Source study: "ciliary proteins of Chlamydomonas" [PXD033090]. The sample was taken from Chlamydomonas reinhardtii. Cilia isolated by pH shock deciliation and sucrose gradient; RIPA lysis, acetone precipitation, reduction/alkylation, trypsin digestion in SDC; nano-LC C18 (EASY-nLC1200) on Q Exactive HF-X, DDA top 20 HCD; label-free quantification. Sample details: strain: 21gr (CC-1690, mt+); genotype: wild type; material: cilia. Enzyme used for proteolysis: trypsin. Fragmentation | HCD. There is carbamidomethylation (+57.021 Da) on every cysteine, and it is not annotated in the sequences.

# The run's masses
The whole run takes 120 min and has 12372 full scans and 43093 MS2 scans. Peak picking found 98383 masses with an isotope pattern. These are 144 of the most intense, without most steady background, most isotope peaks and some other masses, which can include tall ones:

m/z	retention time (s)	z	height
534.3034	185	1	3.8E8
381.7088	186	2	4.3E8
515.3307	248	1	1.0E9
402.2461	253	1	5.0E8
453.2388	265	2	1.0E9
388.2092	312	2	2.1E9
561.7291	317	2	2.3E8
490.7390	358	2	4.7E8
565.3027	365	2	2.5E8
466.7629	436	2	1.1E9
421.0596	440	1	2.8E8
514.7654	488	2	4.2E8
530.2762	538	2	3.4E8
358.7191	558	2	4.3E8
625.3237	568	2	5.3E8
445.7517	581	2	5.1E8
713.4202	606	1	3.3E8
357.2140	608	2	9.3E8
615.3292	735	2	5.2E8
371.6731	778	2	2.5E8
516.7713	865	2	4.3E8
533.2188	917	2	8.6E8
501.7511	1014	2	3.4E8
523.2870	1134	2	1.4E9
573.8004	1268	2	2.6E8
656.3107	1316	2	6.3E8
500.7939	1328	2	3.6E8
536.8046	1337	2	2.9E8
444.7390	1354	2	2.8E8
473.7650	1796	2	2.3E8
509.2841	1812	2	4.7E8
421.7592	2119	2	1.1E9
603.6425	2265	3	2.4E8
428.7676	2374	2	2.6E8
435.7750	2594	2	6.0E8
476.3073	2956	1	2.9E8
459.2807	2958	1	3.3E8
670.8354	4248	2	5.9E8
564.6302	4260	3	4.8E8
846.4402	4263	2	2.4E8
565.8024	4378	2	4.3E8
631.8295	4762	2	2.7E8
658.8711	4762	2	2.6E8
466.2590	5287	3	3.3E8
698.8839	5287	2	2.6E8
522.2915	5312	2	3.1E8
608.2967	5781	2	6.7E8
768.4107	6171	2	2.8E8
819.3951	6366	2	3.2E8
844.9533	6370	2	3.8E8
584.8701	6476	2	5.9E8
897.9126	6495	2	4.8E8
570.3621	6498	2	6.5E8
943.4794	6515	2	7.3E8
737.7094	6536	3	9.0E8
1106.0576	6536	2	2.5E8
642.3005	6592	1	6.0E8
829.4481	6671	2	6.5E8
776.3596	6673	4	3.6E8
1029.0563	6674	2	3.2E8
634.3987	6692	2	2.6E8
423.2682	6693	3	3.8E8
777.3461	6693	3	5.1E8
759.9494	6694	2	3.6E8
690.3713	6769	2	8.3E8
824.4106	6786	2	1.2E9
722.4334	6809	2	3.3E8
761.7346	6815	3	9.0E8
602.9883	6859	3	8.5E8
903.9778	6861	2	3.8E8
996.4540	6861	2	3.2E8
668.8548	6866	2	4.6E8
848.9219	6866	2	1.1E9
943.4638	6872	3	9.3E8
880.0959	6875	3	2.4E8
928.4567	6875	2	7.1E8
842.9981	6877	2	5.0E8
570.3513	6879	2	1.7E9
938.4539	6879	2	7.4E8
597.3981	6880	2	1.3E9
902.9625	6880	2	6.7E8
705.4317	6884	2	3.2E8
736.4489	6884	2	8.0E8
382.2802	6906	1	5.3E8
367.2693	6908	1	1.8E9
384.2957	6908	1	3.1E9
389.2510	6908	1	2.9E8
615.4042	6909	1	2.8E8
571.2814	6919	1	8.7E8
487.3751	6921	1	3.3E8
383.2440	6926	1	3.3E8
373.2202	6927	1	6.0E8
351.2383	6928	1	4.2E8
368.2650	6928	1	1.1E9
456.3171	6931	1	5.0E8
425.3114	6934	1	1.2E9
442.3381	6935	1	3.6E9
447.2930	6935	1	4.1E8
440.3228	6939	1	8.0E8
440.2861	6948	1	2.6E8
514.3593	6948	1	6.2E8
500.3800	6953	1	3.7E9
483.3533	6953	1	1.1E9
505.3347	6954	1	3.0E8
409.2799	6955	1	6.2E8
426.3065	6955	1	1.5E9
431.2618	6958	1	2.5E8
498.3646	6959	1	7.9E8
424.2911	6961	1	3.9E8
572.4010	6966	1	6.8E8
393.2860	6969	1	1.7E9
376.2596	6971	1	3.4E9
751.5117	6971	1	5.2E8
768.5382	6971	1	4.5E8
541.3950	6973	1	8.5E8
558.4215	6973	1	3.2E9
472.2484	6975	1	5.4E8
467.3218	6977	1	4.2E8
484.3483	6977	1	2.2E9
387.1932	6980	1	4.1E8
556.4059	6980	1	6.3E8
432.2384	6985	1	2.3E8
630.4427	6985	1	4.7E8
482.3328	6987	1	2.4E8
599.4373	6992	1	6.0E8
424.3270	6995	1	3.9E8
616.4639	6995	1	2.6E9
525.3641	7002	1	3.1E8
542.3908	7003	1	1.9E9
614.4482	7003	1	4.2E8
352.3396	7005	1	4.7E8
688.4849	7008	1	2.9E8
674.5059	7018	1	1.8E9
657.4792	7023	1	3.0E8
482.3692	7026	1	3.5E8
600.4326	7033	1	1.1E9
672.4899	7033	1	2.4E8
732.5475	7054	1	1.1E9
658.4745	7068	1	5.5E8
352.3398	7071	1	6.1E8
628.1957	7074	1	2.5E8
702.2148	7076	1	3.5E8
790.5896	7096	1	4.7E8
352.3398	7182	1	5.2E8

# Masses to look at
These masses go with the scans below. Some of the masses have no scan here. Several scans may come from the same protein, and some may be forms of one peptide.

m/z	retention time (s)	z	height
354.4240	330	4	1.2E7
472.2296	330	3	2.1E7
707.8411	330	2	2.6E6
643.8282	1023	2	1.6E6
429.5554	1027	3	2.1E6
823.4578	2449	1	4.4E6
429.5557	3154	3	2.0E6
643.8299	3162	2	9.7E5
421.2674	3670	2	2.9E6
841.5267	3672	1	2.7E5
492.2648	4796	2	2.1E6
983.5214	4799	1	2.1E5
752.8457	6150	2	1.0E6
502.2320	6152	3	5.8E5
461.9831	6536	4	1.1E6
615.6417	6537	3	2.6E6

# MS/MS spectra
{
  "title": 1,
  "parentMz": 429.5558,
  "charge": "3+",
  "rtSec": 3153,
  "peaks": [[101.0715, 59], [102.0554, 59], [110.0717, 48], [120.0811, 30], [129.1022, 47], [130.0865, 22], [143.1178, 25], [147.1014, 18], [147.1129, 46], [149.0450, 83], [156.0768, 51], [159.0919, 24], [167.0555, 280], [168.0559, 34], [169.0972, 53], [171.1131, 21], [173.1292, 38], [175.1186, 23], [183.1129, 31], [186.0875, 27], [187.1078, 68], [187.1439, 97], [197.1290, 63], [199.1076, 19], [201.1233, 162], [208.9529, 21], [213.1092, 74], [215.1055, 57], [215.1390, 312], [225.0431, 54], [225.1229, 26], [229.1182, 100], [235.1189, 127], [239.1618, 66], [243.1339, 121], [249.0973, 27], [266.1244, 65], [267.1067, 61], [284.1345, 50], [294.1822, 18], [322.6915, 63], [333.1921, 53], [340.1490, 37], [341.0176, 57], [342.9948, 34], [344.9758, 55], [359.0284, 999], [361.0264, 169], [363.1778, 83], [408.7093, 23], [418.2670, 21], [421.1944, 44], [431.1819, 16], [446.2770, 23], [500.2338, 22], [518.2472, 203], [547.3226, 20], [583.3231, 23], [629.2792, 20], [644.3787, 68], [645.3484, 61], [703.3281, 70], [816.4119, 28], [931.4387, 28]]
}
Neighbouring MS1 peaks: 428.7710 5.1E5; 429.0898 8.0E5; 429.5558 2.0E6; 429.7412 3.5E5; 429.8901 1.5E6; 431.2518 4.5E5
Interpreted peaks: imm. Q 101.07 | imm. E 102.06 | imm. H 110.07 | y(1) 156.08 | a(2) 215.14 | b(2)-18 225.12 | b(2) 243.13 | y(2)-18 266.12 | y(2)-17 267.11 | y(2) 284.13 | int. QPH 363.18 | y(7)(2+) 408.71 | y(3) 421.19 | y(4)-18 500.23 | y(4) 518.25 | y(5)-17 629.28 | y(6) 703.33 | y(7) 816.41 | y(8) 931.44
Candidates, best first:
  LELDLGQPHQH [almost certain]
Source protein: Cilia- and flagella-associated protein 206 (CHLRE_04g230340v5, A0A2K3DUY6)

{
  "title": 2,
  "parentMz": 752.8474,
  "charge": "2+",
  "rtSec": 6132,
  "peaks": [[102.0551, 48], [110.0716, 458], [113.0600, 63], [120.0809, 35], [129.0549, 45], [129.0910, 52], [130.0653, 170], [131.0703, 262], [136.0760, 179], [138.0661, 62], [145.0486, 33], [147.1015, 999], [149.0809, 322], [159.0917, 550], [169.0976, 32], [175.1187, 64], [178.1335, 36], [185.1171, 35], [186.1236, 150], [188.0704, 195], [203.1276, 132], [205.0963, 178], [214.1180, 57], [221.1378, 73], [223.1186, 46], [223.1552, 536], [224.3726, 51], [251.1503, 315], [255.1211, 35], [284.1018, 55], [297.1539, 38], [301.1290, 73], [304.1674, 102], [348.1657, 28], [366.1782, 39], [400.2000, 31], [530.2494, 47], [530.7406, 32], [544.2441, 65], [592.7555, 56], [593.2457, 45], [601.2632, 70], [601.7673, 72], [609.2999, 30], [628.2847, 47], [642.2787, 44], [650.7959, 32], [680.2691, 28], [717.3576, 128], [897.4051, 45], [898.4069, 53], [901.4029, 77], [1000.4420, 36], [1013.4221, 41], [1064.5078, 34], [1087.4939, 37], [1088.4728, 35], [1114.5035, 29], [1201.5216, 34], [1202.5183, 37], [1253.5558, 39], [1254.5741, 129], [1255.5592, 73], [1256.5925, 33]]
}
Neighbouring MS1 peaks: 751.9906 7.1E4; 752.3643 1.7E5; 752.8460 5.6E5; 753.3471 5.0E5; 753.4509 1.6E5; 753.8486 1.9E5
Interpreted peaks: imm. E 102.06 | imm. H 110.07 | imm. Y 136.08 | imm. W 159.09 | int. NV-28 186.12 | y(1) 205.10 | int. NV 214.12 | a(2) 223.16 | b(2) 251.15 | int. WN 301.13 | y(2) 304.17 | b(3)-18 348.17 | b(3) 366.18 | y(3)-18 400.20 | b(8)(2+) 544.24 | b(9)-17(2+) 592.76 | b(9)(2+) 601.26 | b(9)(2+) isotope 601.77 | b(5) 609.30 | b(10)-17(2+) 642.28 | b(10)(2+) 650.80 | b(7) 901.40 | b(8) 1087.49 | b(9) 1201.52 | b(9) isotope 1202.52
Candidates, best first:
  HIDKDYEWNVW [almost certain]
Source protein: Cilia- and flagella-associated protein 206 (CHLRE_04g230340v5, A0A2K3DUY6)

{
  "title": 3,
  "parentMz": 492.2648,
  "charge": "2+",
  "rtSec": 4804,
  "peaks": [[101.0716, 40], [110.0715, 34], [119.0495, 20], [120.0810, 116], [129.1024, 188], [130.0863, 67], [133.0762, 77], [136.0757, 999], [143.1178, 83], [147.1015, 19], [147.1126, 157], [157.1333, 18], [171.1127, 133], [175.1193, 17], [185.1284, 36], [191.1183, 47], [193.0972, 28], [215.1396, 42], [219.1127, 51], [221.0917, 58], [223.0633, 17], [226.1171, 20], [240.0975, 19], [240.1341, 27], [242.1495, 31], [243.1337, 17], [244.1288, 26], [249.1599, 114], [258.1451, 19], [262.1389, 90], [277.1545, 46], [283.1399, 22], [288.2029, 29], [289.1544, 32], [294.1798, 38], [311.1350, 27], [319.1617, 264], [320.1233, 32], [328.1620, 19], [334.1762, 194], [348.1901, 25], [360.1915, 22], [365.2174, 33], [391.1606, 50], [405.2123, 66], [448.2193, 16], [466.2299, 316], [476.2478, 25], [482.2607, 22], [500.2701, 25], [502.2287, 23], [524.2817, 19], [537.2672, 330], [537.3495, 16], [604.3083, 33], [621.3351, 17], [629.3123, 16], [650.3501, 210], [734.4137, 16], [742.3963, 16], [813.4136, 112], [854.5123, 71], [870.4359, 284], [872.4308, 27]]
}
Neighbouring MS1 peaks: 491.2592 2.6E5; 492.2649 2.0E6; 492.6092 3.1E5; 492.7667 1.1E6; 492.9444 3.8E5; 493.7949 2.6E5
Interpreted peaks: imm. F 120.08 | y(1)-18 129.10 | y(1)-17 130.09 | imm. Y 136.08 | a(2) 143.12 | y(1) 147.11 | int. LA-28 157.13 | b(2) 171.11 | int. LA 185.13 | int. AF-28 191.12 | int. GY-28 193.10 | int. AF 219.11 | int. GY 221.09 | y(2)-18 244.13 | int. YL-28 249.16 | y(2) 262.14 | int. YL 277.15 | y(3) 319.16 | int. FGD 320.12 | b(3) 334.18 | int. YLA 348.19 | int. AFGD 391.16 | int. GYLA 405.21 | y(4)-18 448.22 | y(4) 466.23 | y(5) 537.27 | y(6) 650.35 | y(7) 813.41 | y(8) 870.44
Candidates, best first:
  LGYLAFGDK [almost certain]
Source protein: Cilia- and flagella-associated protein 206 (CHLRE_04g230340v5, A0A2K3DUY6)

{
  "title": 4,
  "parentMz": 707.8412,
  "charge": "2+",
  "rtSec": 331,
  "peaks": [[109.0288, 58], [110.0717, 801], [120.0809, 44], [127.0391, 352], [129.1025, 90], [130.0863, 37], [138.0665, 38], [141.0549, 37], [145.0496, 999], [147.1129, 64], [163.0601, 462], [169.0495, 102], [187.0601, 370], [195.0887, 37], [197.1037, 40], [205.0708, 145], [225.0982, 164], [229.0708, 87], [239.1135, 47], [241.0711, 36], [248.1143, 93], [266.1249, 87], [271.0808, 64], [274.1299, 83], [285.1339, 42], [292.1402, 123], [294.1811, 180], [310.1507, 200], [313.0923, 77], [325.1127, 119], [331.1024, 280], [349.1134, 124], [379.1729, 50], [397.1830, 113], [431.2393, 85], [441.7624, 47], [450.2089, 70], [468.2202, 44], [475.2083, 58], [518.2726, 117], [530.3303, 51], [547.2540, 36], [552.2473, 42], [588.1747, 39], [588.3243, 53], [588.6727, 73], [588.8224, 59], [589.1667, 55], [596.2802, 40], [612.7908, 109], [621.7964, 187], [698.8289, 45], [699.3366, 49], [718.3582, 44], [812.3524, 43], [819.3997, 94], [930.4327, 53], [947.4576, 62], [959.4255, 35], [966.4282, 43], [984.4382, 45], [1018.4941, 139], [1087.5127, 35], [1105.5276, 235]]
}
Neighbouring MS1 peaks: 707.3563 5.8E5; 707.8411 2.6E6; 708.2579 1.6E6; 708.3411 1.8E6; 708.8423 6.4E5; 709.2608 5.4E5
Interpreted peaks: imm. H 110.07 | imm. F 120.08 | y(1)-18 129.10 | y(1)-17 130.09 | y(1) 147.11 | int. HS-28 197.10 | int. HS 225.10 | int. TH 239.11 | int. HF 285.13 | b(3)-18 292.14 | y(2) 294.18 | b(3) 310.15 | b(4)-18 379.17 | b(4) 397.18 | y(3) 431.24 | b(5)-18 450.21 | b(5) 468.22 | y(4) 518.27 | b(11)-18(2+) 552.25 | b(6) 596.28 | y(11)-18(2+) 612.79 | y(11)(2+) 621.80 | p-18(2+) 698.83 | p-18(2+) isotope 699.34 | y(6) 718.36 | y(7) 819.40 | y(8)-17 930.43 | y(8) 947.46 | b(10)-18 966.43 | b(10) 984.44 | y(9) 1018.49 | y(10)-18 1087.51 | y(10) 1105.53
Candidates, best first:
  ATHSAQTAESHFK [almost certain]
Source protein: Cilia- and flagella-associated protein 206 (CHLRE_04g230340v5, A0A2K3DUY6)

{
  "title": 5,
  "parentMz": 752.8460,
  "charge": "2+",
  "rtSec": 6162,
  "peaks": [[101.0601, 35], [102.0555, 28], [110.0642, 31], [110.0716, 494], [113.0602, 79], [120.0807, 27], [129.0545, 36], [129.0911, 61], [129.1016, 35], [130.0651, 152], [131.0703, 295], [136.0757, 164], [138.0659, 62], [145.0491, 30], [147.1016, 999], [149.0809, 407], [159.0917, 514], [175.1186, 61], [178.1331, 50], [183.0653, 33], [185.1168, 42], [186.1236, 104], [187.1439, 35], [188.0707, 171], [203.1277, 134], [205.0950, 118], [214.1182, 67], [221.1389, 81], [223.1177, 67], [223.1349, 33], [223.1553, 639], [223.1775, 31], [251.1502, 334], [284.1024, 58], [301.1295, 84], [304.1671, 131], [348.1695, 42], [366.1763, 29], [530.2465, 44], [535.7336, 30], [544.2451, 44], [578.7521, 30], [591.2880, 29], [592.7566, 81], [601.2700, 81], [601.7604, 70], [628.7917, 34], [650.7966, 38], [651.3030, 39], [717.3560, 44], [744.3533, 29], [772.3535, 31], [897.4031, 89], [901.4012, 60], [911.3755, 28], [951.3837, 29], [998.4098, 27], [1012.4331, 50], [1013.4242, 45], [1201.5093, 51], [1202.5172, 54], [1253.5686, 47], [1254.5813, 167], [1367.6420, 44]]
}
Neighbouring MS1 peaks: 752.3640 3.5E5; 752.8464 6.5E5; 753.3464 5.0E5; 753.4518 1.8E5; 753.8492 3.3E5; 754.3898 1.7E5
The same precursor as scan 2. Recurring here: that scan's b(3), b(7), b(8)(2+), b(9), b(9)(2+), b(10)(2+), y(1) and y(2).
Interpreted peaks: imm. E 102.06 | imm. H 110.07 | imm. Y 136.08 | imm. W 159.09 | int. NV-28 186.12 | y(1) 205.10 | int. NV 214.12 | a(2) 223.16 | b(2) 251.15 | int. WN 301.13 | y(2) 304.17 | b(3)-18 348.17 | b(3) 366.18 | b(8)-17(2+) 535.73 | b(8)(2+) 544.25 | b(5)-18 591.29 | b(9)-17(2+) 592.76 | b(9)(2+) 601.27 | b(10)(2+) 650.80 | b(10)(2+) isotope 651.30 | b(6) 772.35 | b(7) 901.40 | b(9) 1201.51 | b(9) isotope 1202.52 | y(10) 1367.64
Candidates, best first:
  HIDKDYEWNVW [almost certain]
Source protein: Cilia- and flagella-associated protein 206 (CHLRE_04g230340v5, A0A2K3DUY6)

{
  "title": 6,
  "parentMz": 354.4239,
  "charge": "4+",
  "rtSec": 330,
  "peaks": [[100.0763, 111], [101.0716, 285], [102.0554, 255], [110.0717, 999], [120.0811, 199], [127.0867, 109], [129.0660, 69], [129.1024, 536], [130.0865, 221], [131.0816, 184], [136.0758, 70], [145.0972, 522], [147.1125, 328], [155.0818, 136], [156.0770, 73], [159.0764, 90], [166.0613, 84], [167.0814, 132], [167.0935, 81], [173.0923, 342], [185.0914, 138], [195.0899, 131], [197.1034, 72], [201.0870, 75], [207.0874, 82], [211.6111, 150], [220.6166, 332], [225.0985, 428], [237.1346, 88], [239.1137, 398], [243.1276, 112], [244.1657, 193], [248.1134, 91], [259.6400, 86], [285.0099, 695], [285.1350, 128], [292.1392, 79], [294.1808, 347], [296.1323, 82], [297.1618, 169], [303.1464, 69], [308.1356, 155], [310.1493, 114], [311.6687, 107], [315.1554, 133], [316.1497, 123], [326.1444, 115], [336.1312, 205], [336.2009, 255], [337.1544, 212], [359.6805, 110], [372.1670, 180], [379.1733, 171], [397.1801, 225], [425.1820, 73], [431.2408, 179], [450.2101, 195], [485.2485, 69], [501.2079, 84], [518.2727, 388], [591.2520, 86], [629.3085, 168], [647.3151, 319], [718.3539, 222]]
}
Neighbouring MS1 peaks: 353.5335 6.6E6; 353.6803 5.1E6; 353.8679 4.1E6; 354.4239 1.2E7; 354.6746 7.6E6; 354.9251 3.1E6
The same neutral mass as scan 4, in a different charge state and at about the same time. The peaks in common include that scan's b(3), b(4), y(1), y(2), y(3), y(4) and y(6).
Interpreted peaks: imm. Q 101.07 | imm. E 102.06 | imm. H 110.07 | imm. F 120.08 | y(1)-18 129.10 | y(1)-17 130.09 | int. SA-28 131.08 | a(2) 145.10 | y(1) 147.11 | b(2)-18 155.08 | int. SA 159.08 | b(2) 173.09 | int. HS-28 197.10 | int. AE 201.09 | int. HS-18 207.09 | int. HS 225.10 | int. TH 239.11 | y(4)(2+) 259.64 | int. HF 285.14 | b(3)-18 292.14 | y(2) 294.18 | int. THS-18 308.14 | b(3) 310.15 | y(5)-18(2+) 315.16 | int. THS 326.14 | y(6)(2+) 359.68 | int. SHF 372.17 | b(4)-18 379.17 | b(4) 397.18 | y(3) 431.24 | b(5)-18 450.21 | int. ESHF 501.21 | y(4) 518.27 | y(5)-18 629.31 | y(5) 647.32 | y(6) 718.35
Candidates, best first:
  ATHSAQTAESHFK [almost certain]
Source protein: Cilia- and flagella-associated protein 206 (CHLRE_04g230340v5, A0A2K3DUY6)

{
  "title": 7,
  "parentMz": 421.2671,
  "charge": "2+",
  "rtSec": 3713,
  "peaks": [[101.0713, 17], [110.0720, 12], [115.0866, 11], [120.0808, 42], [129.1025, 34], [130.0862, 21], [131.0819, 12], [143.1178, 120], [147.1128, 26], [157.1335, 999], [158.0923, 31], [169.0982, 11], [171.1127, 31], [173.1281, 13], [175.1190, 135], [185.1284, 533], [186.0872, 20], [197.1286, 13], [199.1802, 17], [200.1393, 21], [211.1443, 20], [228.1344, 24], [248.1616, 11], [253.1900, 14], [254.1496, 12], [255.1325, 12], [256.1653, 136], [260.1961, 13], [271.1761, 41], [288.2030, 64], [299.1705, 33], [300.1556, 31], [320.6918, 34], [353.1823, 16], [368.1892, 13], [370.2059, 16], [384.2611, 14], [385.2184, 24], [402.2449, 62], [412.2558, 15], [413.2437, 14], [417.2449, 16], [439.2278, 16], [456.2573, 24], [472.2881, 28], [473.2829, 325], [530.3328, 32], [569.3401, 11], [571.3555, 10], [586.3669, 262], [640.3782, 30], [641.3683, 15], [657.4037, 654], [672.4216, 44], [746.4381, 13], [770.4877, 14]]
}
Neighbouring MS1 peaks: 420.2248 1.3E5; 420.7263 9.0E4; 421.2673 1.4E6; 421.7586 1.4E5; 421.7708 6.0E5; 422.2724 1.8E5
Interpreted peaks: a(2) 157.13 | y(1)-17 158.09 | y(1) 175.12 | b(2) 185.13 | int. AN 186.09 | int. NL-28 200.14 | int. NL 228.13 | b(3) 256.17 | y(2)-17 271.18 | y(2) 288.20 | int. LAN 299.17 | y(6)-17(2+) 320.69 | int. ALAN 370.21 | y(3)-17 385.22 | y(3) 402.24 | int. LANL 412.26 | y(4)-17 456.26 | y(4) 473.28 | y(5)-17 569.34 | y(5) 586.37 | y(6)-17 640.38 | y(6) 657.40 | y(7) 770.49
Candidates, best first:
  ALALANLR [almost certain]
Source protein: Cilia- and flagella-associated protein 206 (CHLRE_04g230340v5, A0A2K3DUY6)

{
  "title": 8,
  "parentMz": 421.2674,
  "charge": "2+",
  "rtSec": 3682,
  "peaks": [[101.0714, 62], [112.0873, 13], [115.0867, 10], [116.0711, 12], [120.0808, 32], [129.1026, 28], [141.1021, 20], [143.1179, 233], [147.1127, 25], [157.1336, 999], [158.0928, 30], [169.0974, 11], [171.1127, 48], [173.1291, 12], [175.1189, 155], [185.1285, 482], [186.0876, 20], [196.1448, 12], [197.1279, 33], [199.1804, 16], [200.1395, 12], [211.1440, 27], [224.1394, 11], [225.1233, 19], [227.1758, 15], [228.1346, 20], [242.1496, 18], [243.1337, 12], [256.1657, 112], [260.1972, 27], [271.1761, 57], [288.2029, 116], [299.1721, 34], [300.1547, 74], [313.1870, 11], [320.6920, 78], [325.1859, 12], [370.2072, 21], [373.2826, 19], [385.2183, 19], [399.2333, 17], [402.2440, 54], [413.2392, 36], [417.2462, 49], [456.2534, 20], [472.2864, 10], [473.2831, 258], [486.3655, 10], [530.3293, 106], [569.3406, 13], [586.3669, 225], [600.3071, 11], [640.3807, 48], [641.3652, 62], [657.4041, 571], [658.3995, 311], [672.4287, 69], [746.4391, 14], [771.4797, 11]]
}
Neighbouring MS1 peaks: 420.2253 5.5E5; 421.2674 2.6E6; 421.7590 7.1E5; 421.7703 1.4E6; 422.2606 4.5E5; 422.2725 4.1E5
Same precursor as scan 7. Recurring here: scan 7's b(2), b(3), y(1), y(2), y(3), y(4), y(5) and y(6).
Interpreted peaks: imm. R-17 112.09 | a(2) 157.13 | y(1)-17 158.09 | y(1) 175.12 | b(2) 185.13 | int. AN 186.09 | int. NL-28 200.14 | int. NL 228.13 | b(3) 256.17 | y(2)-17 271.18 | y(2) 288.20 | int. LAN 299.17 | y(6)-17(2+) 320.69 | int. ALAN 370.21 | y(3)-17 385.22 | y(3) 402.24 | y(4)-17 456.25 | y(4) 473.28 | y(5)-17 569.34 | y(5) 586.37 | y(6)-17 640.38 | y(6) 657.40
Candidates, best first:
  ALALANLR [almost certain]
Source protein: Cilia- and flagella-associated protein 206 (CHLRE_04g230340v5, A0A2K3DUY6)

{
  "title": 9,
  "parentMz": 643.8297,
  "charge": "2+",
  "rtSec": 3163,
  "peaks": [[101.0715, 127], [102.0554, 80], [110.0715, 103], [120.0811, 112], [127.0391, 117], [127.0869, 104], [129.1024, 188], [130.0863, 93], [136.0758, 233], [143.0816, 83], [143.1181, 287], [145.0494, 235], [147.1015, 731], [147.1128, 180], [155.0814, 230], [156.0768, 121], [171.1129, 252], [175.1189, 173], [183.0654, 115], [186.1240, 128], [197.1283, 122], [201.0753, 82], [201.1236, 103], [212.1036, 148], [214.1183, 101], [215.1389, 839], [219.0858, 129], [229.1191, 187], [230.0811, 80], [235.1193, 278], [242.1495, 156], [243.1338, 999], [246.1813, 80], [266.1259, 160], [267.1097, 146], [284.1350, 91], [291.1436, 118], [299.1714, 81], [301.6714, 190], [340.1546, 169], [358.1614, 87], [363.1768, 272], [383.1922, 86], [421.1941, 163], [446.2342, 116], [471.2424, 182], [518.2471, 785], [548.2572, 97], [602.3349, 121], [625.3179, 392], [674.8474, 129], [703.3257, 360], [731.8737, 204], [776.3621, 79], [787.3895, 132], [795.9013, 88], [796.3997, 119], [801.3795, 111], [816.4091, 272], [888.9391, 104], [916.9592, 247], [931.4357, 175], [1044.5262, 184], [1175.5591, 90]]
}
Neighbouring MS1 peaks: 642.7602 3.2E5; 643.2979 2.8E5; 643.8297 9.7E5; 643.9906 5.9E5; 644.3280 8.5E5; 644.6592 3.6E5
Same neutral mass as scan 1, at another charge and at about the same time. Recurring here: scan 1's b(2), y(1), y(2), y(3), y(4), y(6), y(7) and y(8).
Interpreted peaks: imm. Q 101.07 | imm. E 102.06 | imm. H 110.07 | y(1) 156.08 | a(2) 215.14 | b(2) 243.13 | y(2)-18 266.13 | y(2)-17 267.11 | y(2) 284.14 | int. LGQ 299.17 | int. ELD 358.16 | int. QPH 363.18 | y(3) 421.19 | b(4) 471.24 | y(4) 518.25 | y(6) 703.33 | y(7) 816.41 | y(8) 931.44 | y(9) 1044.53
Candidates, best first:
  LELDLGQPHQH [almost certain]
Source protein: Cilia- and flagella-associated protein 206 (CHLRE_04g230340v5, A0A2K3DUY6)

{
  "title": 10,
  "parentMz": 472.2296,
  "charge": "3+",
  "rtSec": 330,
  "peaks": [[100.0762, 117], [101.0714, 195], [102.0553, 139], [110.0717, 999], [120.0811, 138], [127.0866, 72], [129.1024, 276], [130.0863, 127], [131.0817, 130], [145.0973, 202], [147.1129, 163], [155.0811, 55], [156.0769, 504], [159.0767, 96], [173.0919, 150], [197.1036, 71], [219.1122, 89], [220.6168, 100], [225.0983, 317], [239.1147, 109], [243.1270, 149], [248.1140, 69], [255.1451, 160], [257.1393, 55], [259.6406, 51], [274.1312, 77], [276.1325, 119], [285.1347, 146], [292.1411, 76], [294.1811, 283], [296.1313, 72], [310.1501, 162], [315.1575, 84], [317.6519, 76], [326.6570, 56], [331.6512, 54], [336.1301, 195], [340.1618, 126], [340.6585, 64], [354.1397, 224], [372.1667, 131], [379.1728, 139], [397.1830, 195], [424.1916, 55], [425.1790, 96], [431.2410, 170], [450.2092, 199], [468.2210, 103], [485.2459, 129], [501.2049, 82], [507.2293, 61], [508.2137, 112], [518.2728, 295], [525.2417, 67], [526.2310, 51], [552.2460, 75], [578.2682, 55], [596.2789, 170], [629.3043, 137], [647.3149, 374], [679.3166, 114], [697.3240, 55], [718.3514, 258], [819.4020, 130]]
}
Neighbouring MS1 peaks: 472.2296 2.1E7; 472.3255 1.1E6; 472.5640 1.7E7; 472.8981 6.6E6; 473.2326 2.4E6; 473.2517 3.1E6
The same neutral mass as scan 6, in a different charge state and at about the same time. The peaks in common include scan 6's b(4), y(1), y(2), y(3), y(4), y(4)(2+), y(5) and y(6).
Interpreted peaks: imm. Q 101.07 | imm. E 102.06 | imm. H 110.07 | imm. F 120.08 | y(1)-18 129.10 | y(1)-17 130.09 | int. SA-28 131.08 | a(2) 145.10 | y(1) 147.11 | b(2)-18 155.08 | int. SA 159.08 | b(2) 173.09 | int. HS-28 197.10 | int. HS 225.10 | int. TH 239.11 | int. HF-28 257.14 | y(4)(2+) 259.64 | int. HF 285.13 | b(3)-18 292.14 | y(2) 294.18 | b(3) 310.15 | y(5)-18(2+) 315.16 | int. ESH-18 336.13 | b(7)-18(2+) 340.16 | int. ESH 354.14 | int. SHF 372.17 | b(4)-18 379.17 | b(4) 397.18 | int. HSAQ 424.19 | int. AESH 425.18 | y(3) 431.24 | b(5)-18 450.21 | b(5) 468.22 | y(4) 518.27 | b(11)-18(2+) 552.25 | b(6)-18 578.27 | b(6) 596.28 | y(5)-18 629.30 | y(5) 647.31 | b(7)-18 679.32 | b(7) 697.32 | y(6) 718.35 | y(7) 819.40
Candidates, best first:
  ATHSAQTAESHFK [almost certain]
Source protein: Cilia- and flagella-associated protein 206 (CHLRE_04g230340v5, A0A2K3DUY6)

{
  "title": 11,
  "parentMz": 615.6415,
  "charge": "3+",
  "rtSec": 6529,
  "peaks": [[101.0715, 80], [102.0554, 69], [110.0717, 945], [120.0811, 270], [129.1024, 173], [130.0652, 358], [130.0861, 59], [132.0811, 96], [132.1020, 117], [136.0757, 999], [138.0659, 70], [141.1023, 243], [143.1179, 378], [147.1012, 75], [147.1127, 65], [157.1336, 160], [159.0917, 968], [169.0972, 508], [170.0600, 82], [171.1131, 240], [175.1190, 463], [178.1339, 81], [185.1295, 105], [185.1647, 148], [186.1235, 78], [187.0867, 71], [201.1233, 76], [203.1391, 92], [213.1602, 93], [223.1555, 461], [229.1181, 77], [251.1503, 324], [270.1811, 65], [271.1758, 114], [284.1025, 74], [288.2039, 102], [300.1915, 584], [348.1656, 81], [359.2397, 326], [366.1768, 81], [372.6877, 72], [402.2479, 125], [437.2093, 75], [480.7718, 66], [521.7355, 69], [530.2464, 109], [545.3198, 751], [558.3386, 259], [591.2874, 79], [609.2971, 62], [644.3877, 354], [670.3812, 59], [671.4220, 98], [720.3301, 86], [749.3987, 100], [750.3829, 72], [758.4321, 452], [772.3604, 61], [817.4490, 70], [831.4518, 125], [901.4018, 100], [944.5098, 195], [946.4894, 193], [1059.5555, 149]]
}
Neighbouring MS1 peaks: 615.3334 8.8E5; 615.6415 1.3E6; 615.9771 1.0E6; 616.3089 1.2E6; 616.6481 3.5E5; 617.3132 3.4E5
Compared with scan 2, the neutral mass is about 340.22 Da heavier. Shared peaks include scan 2's b(2), b(3), b(5) and b(7). Shifted by that mass: that scan's y(1) to 545.32 (y(4) here), y(2) to 644.39 (y(5) here).
Interpreted peaks: imm. E 102.06 | imm. H 110.07 | imm. Y 136.08 | int. AL-28 157.13 | imm. W 159.09 | y(1) 175.12 | int. AL 185.13 | int. ID-28 201.12 | a(2) 223.16 | int. ID 229.12 | b(2) 251.15 | y(2)-17 271.18 | y(2) 288.20 | b(3)-18 348.17 | y(3) 359.24 | b(3) 366.18 | y(4) 545.32 | b(5)-18 591.29 | b(5) 609.30 | y(5) 644.39 | y(6) 758.43 | b(6) 772.36 | b(7) 901.40 | y(7) 944.51
Candidates, best first:
  HIDKDYEWNVWALR [almost certain]
Source protein: Cilia- and flagella-associated protein 206 (CHLRE_04g230340v5, A0A2K3DUY6)

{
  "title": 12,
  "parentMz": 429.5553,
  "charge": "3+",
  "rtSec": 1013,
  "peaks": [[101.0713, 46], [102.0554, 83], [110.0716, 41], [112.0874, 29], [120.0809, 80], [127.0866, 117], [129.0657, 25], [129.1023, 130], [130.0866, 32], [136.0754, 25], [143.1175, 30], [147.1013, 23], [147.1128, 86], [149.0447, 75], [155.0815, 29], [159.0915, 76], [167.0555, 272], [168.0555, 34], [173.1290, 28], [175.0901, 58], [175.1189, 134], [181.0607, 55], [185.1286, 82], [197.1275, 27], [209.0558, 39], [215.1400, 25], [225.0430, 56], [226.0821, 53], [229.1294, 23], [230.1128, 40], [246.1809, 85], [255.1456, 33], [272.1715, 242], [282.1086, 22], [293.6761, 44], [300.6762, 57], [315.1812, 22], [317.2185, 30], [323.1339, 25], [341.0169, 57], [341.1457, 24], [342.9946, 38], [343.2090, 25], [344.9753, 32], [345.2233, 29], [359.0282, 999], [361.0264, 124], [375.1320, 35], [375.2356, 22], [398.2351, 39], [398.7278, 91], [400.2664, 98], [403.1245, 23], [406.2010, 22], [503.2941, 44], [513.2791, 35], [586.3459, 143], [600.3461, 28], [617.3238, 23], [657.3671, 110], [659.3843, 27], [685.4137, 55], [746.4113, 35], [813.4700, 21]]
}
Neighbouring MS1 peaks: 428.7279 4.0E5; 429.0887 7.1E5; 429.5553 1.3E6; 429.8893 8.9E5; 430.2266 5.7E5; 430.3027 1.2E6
Interpreted peaks: imm. Q 101.07 | a(1) 102.06 | imm. R-17 112.09 | imm. W 159.09 | y(1) 175.12 | b(2)-18 226.08 | y(2)-17 255.15 | y(2) 272.17 | y(4)(2+) 293.68 | y(5)(2+) 343.21 | y(6)-17(2+) 398.73 | y(3) 400.27 | y(8)-18(2+) 513.28 | y(4) 586.35 | y(5) 685.41 | y(6) 813.47
Candidates, best first:
  ENETQVWKPR [almost certain]
Source protein: Cilia- and flagella-associated protein 206 (CHLRE_04g230340v5, A0A2K3DUY6)

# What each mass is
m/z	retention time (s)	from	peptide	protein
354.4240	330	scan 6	ATHSAQTAESHFK	Cilia- and flagella-associated protein 206 (A0A2K3DUY6)
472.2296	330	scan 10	ATHSAQTAESHFK	Cilia- and flagella-associated protein 206 (A0A2K3DUY6)
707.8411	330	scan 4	ATHSAQTAESHFK	Cilia- and flagella-associated protein 206 (A0A2K3DUY6)
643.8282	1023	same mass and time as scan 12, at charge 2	ENETQVWKPR	Cilia- and flagella-associated protein 206 (A0A2K3DUY6)
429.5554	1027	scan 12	ENETQVWKPR	Cilia- and flagella-associated protein 206 (A0A2K3DUY6)
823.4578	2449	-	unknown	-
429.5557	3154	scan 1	LELDLGQPHQH	Cilia- and flagella-associated protein 206 (A0A2K3DUY6)
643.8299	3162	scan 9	LELDLGQPHQH	Cilia- and flagella-associated protein 206 (A0A2K3DUY6)
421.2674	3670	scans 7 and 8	ALALANLR	Cilia- and flagella-associated protein 206 (A0A2K3DUY6)
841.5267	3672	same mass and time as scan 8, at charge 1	ALALANLR	Cilia- and flagella-associated protein 206 (A0A2K3DUY6)
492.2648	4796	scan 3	LGYLAFGDK	Cilia- and flagella-associated protein 206 (A0A2K3DUY6)
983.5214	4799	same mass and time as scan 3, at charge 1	LGYLAFGDK	Cilia- and flagella-associated protein 206 (A0A2K3DUY6)
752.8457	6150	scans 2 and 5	HIDKDYEWNVW	Cilia- and flagella-associated protein 206 (A0A2K3DUY6)
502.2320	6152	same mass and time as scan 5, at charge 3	HIDKDYEWNVW	Cilia- and flagella-associated protein 206 (A0A2K3DUY6)
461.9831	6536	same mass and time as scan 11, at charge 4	HIDKDYEWNVWALR	Cilia- and flagella-associated protein 206 (A0A2K3DUY6)
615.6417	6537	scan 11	HIDKDYEWNVWALR	Cilia- and flagella-associated protein 206 (A0A2K3DUY6)

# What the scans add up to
- Scans 1, 2, 3, 4, 5, 6, 7, 8, 9, 10, 11 and 12: 7 peptides of Cilia- and flagella-associated protein 206 (CHLRE_04g230340v5, A0A2K3DUY6). These scans cover residues 511-519, 595-608, 611-618, 621-633, 635-644 and 681-691 of its 691 residues.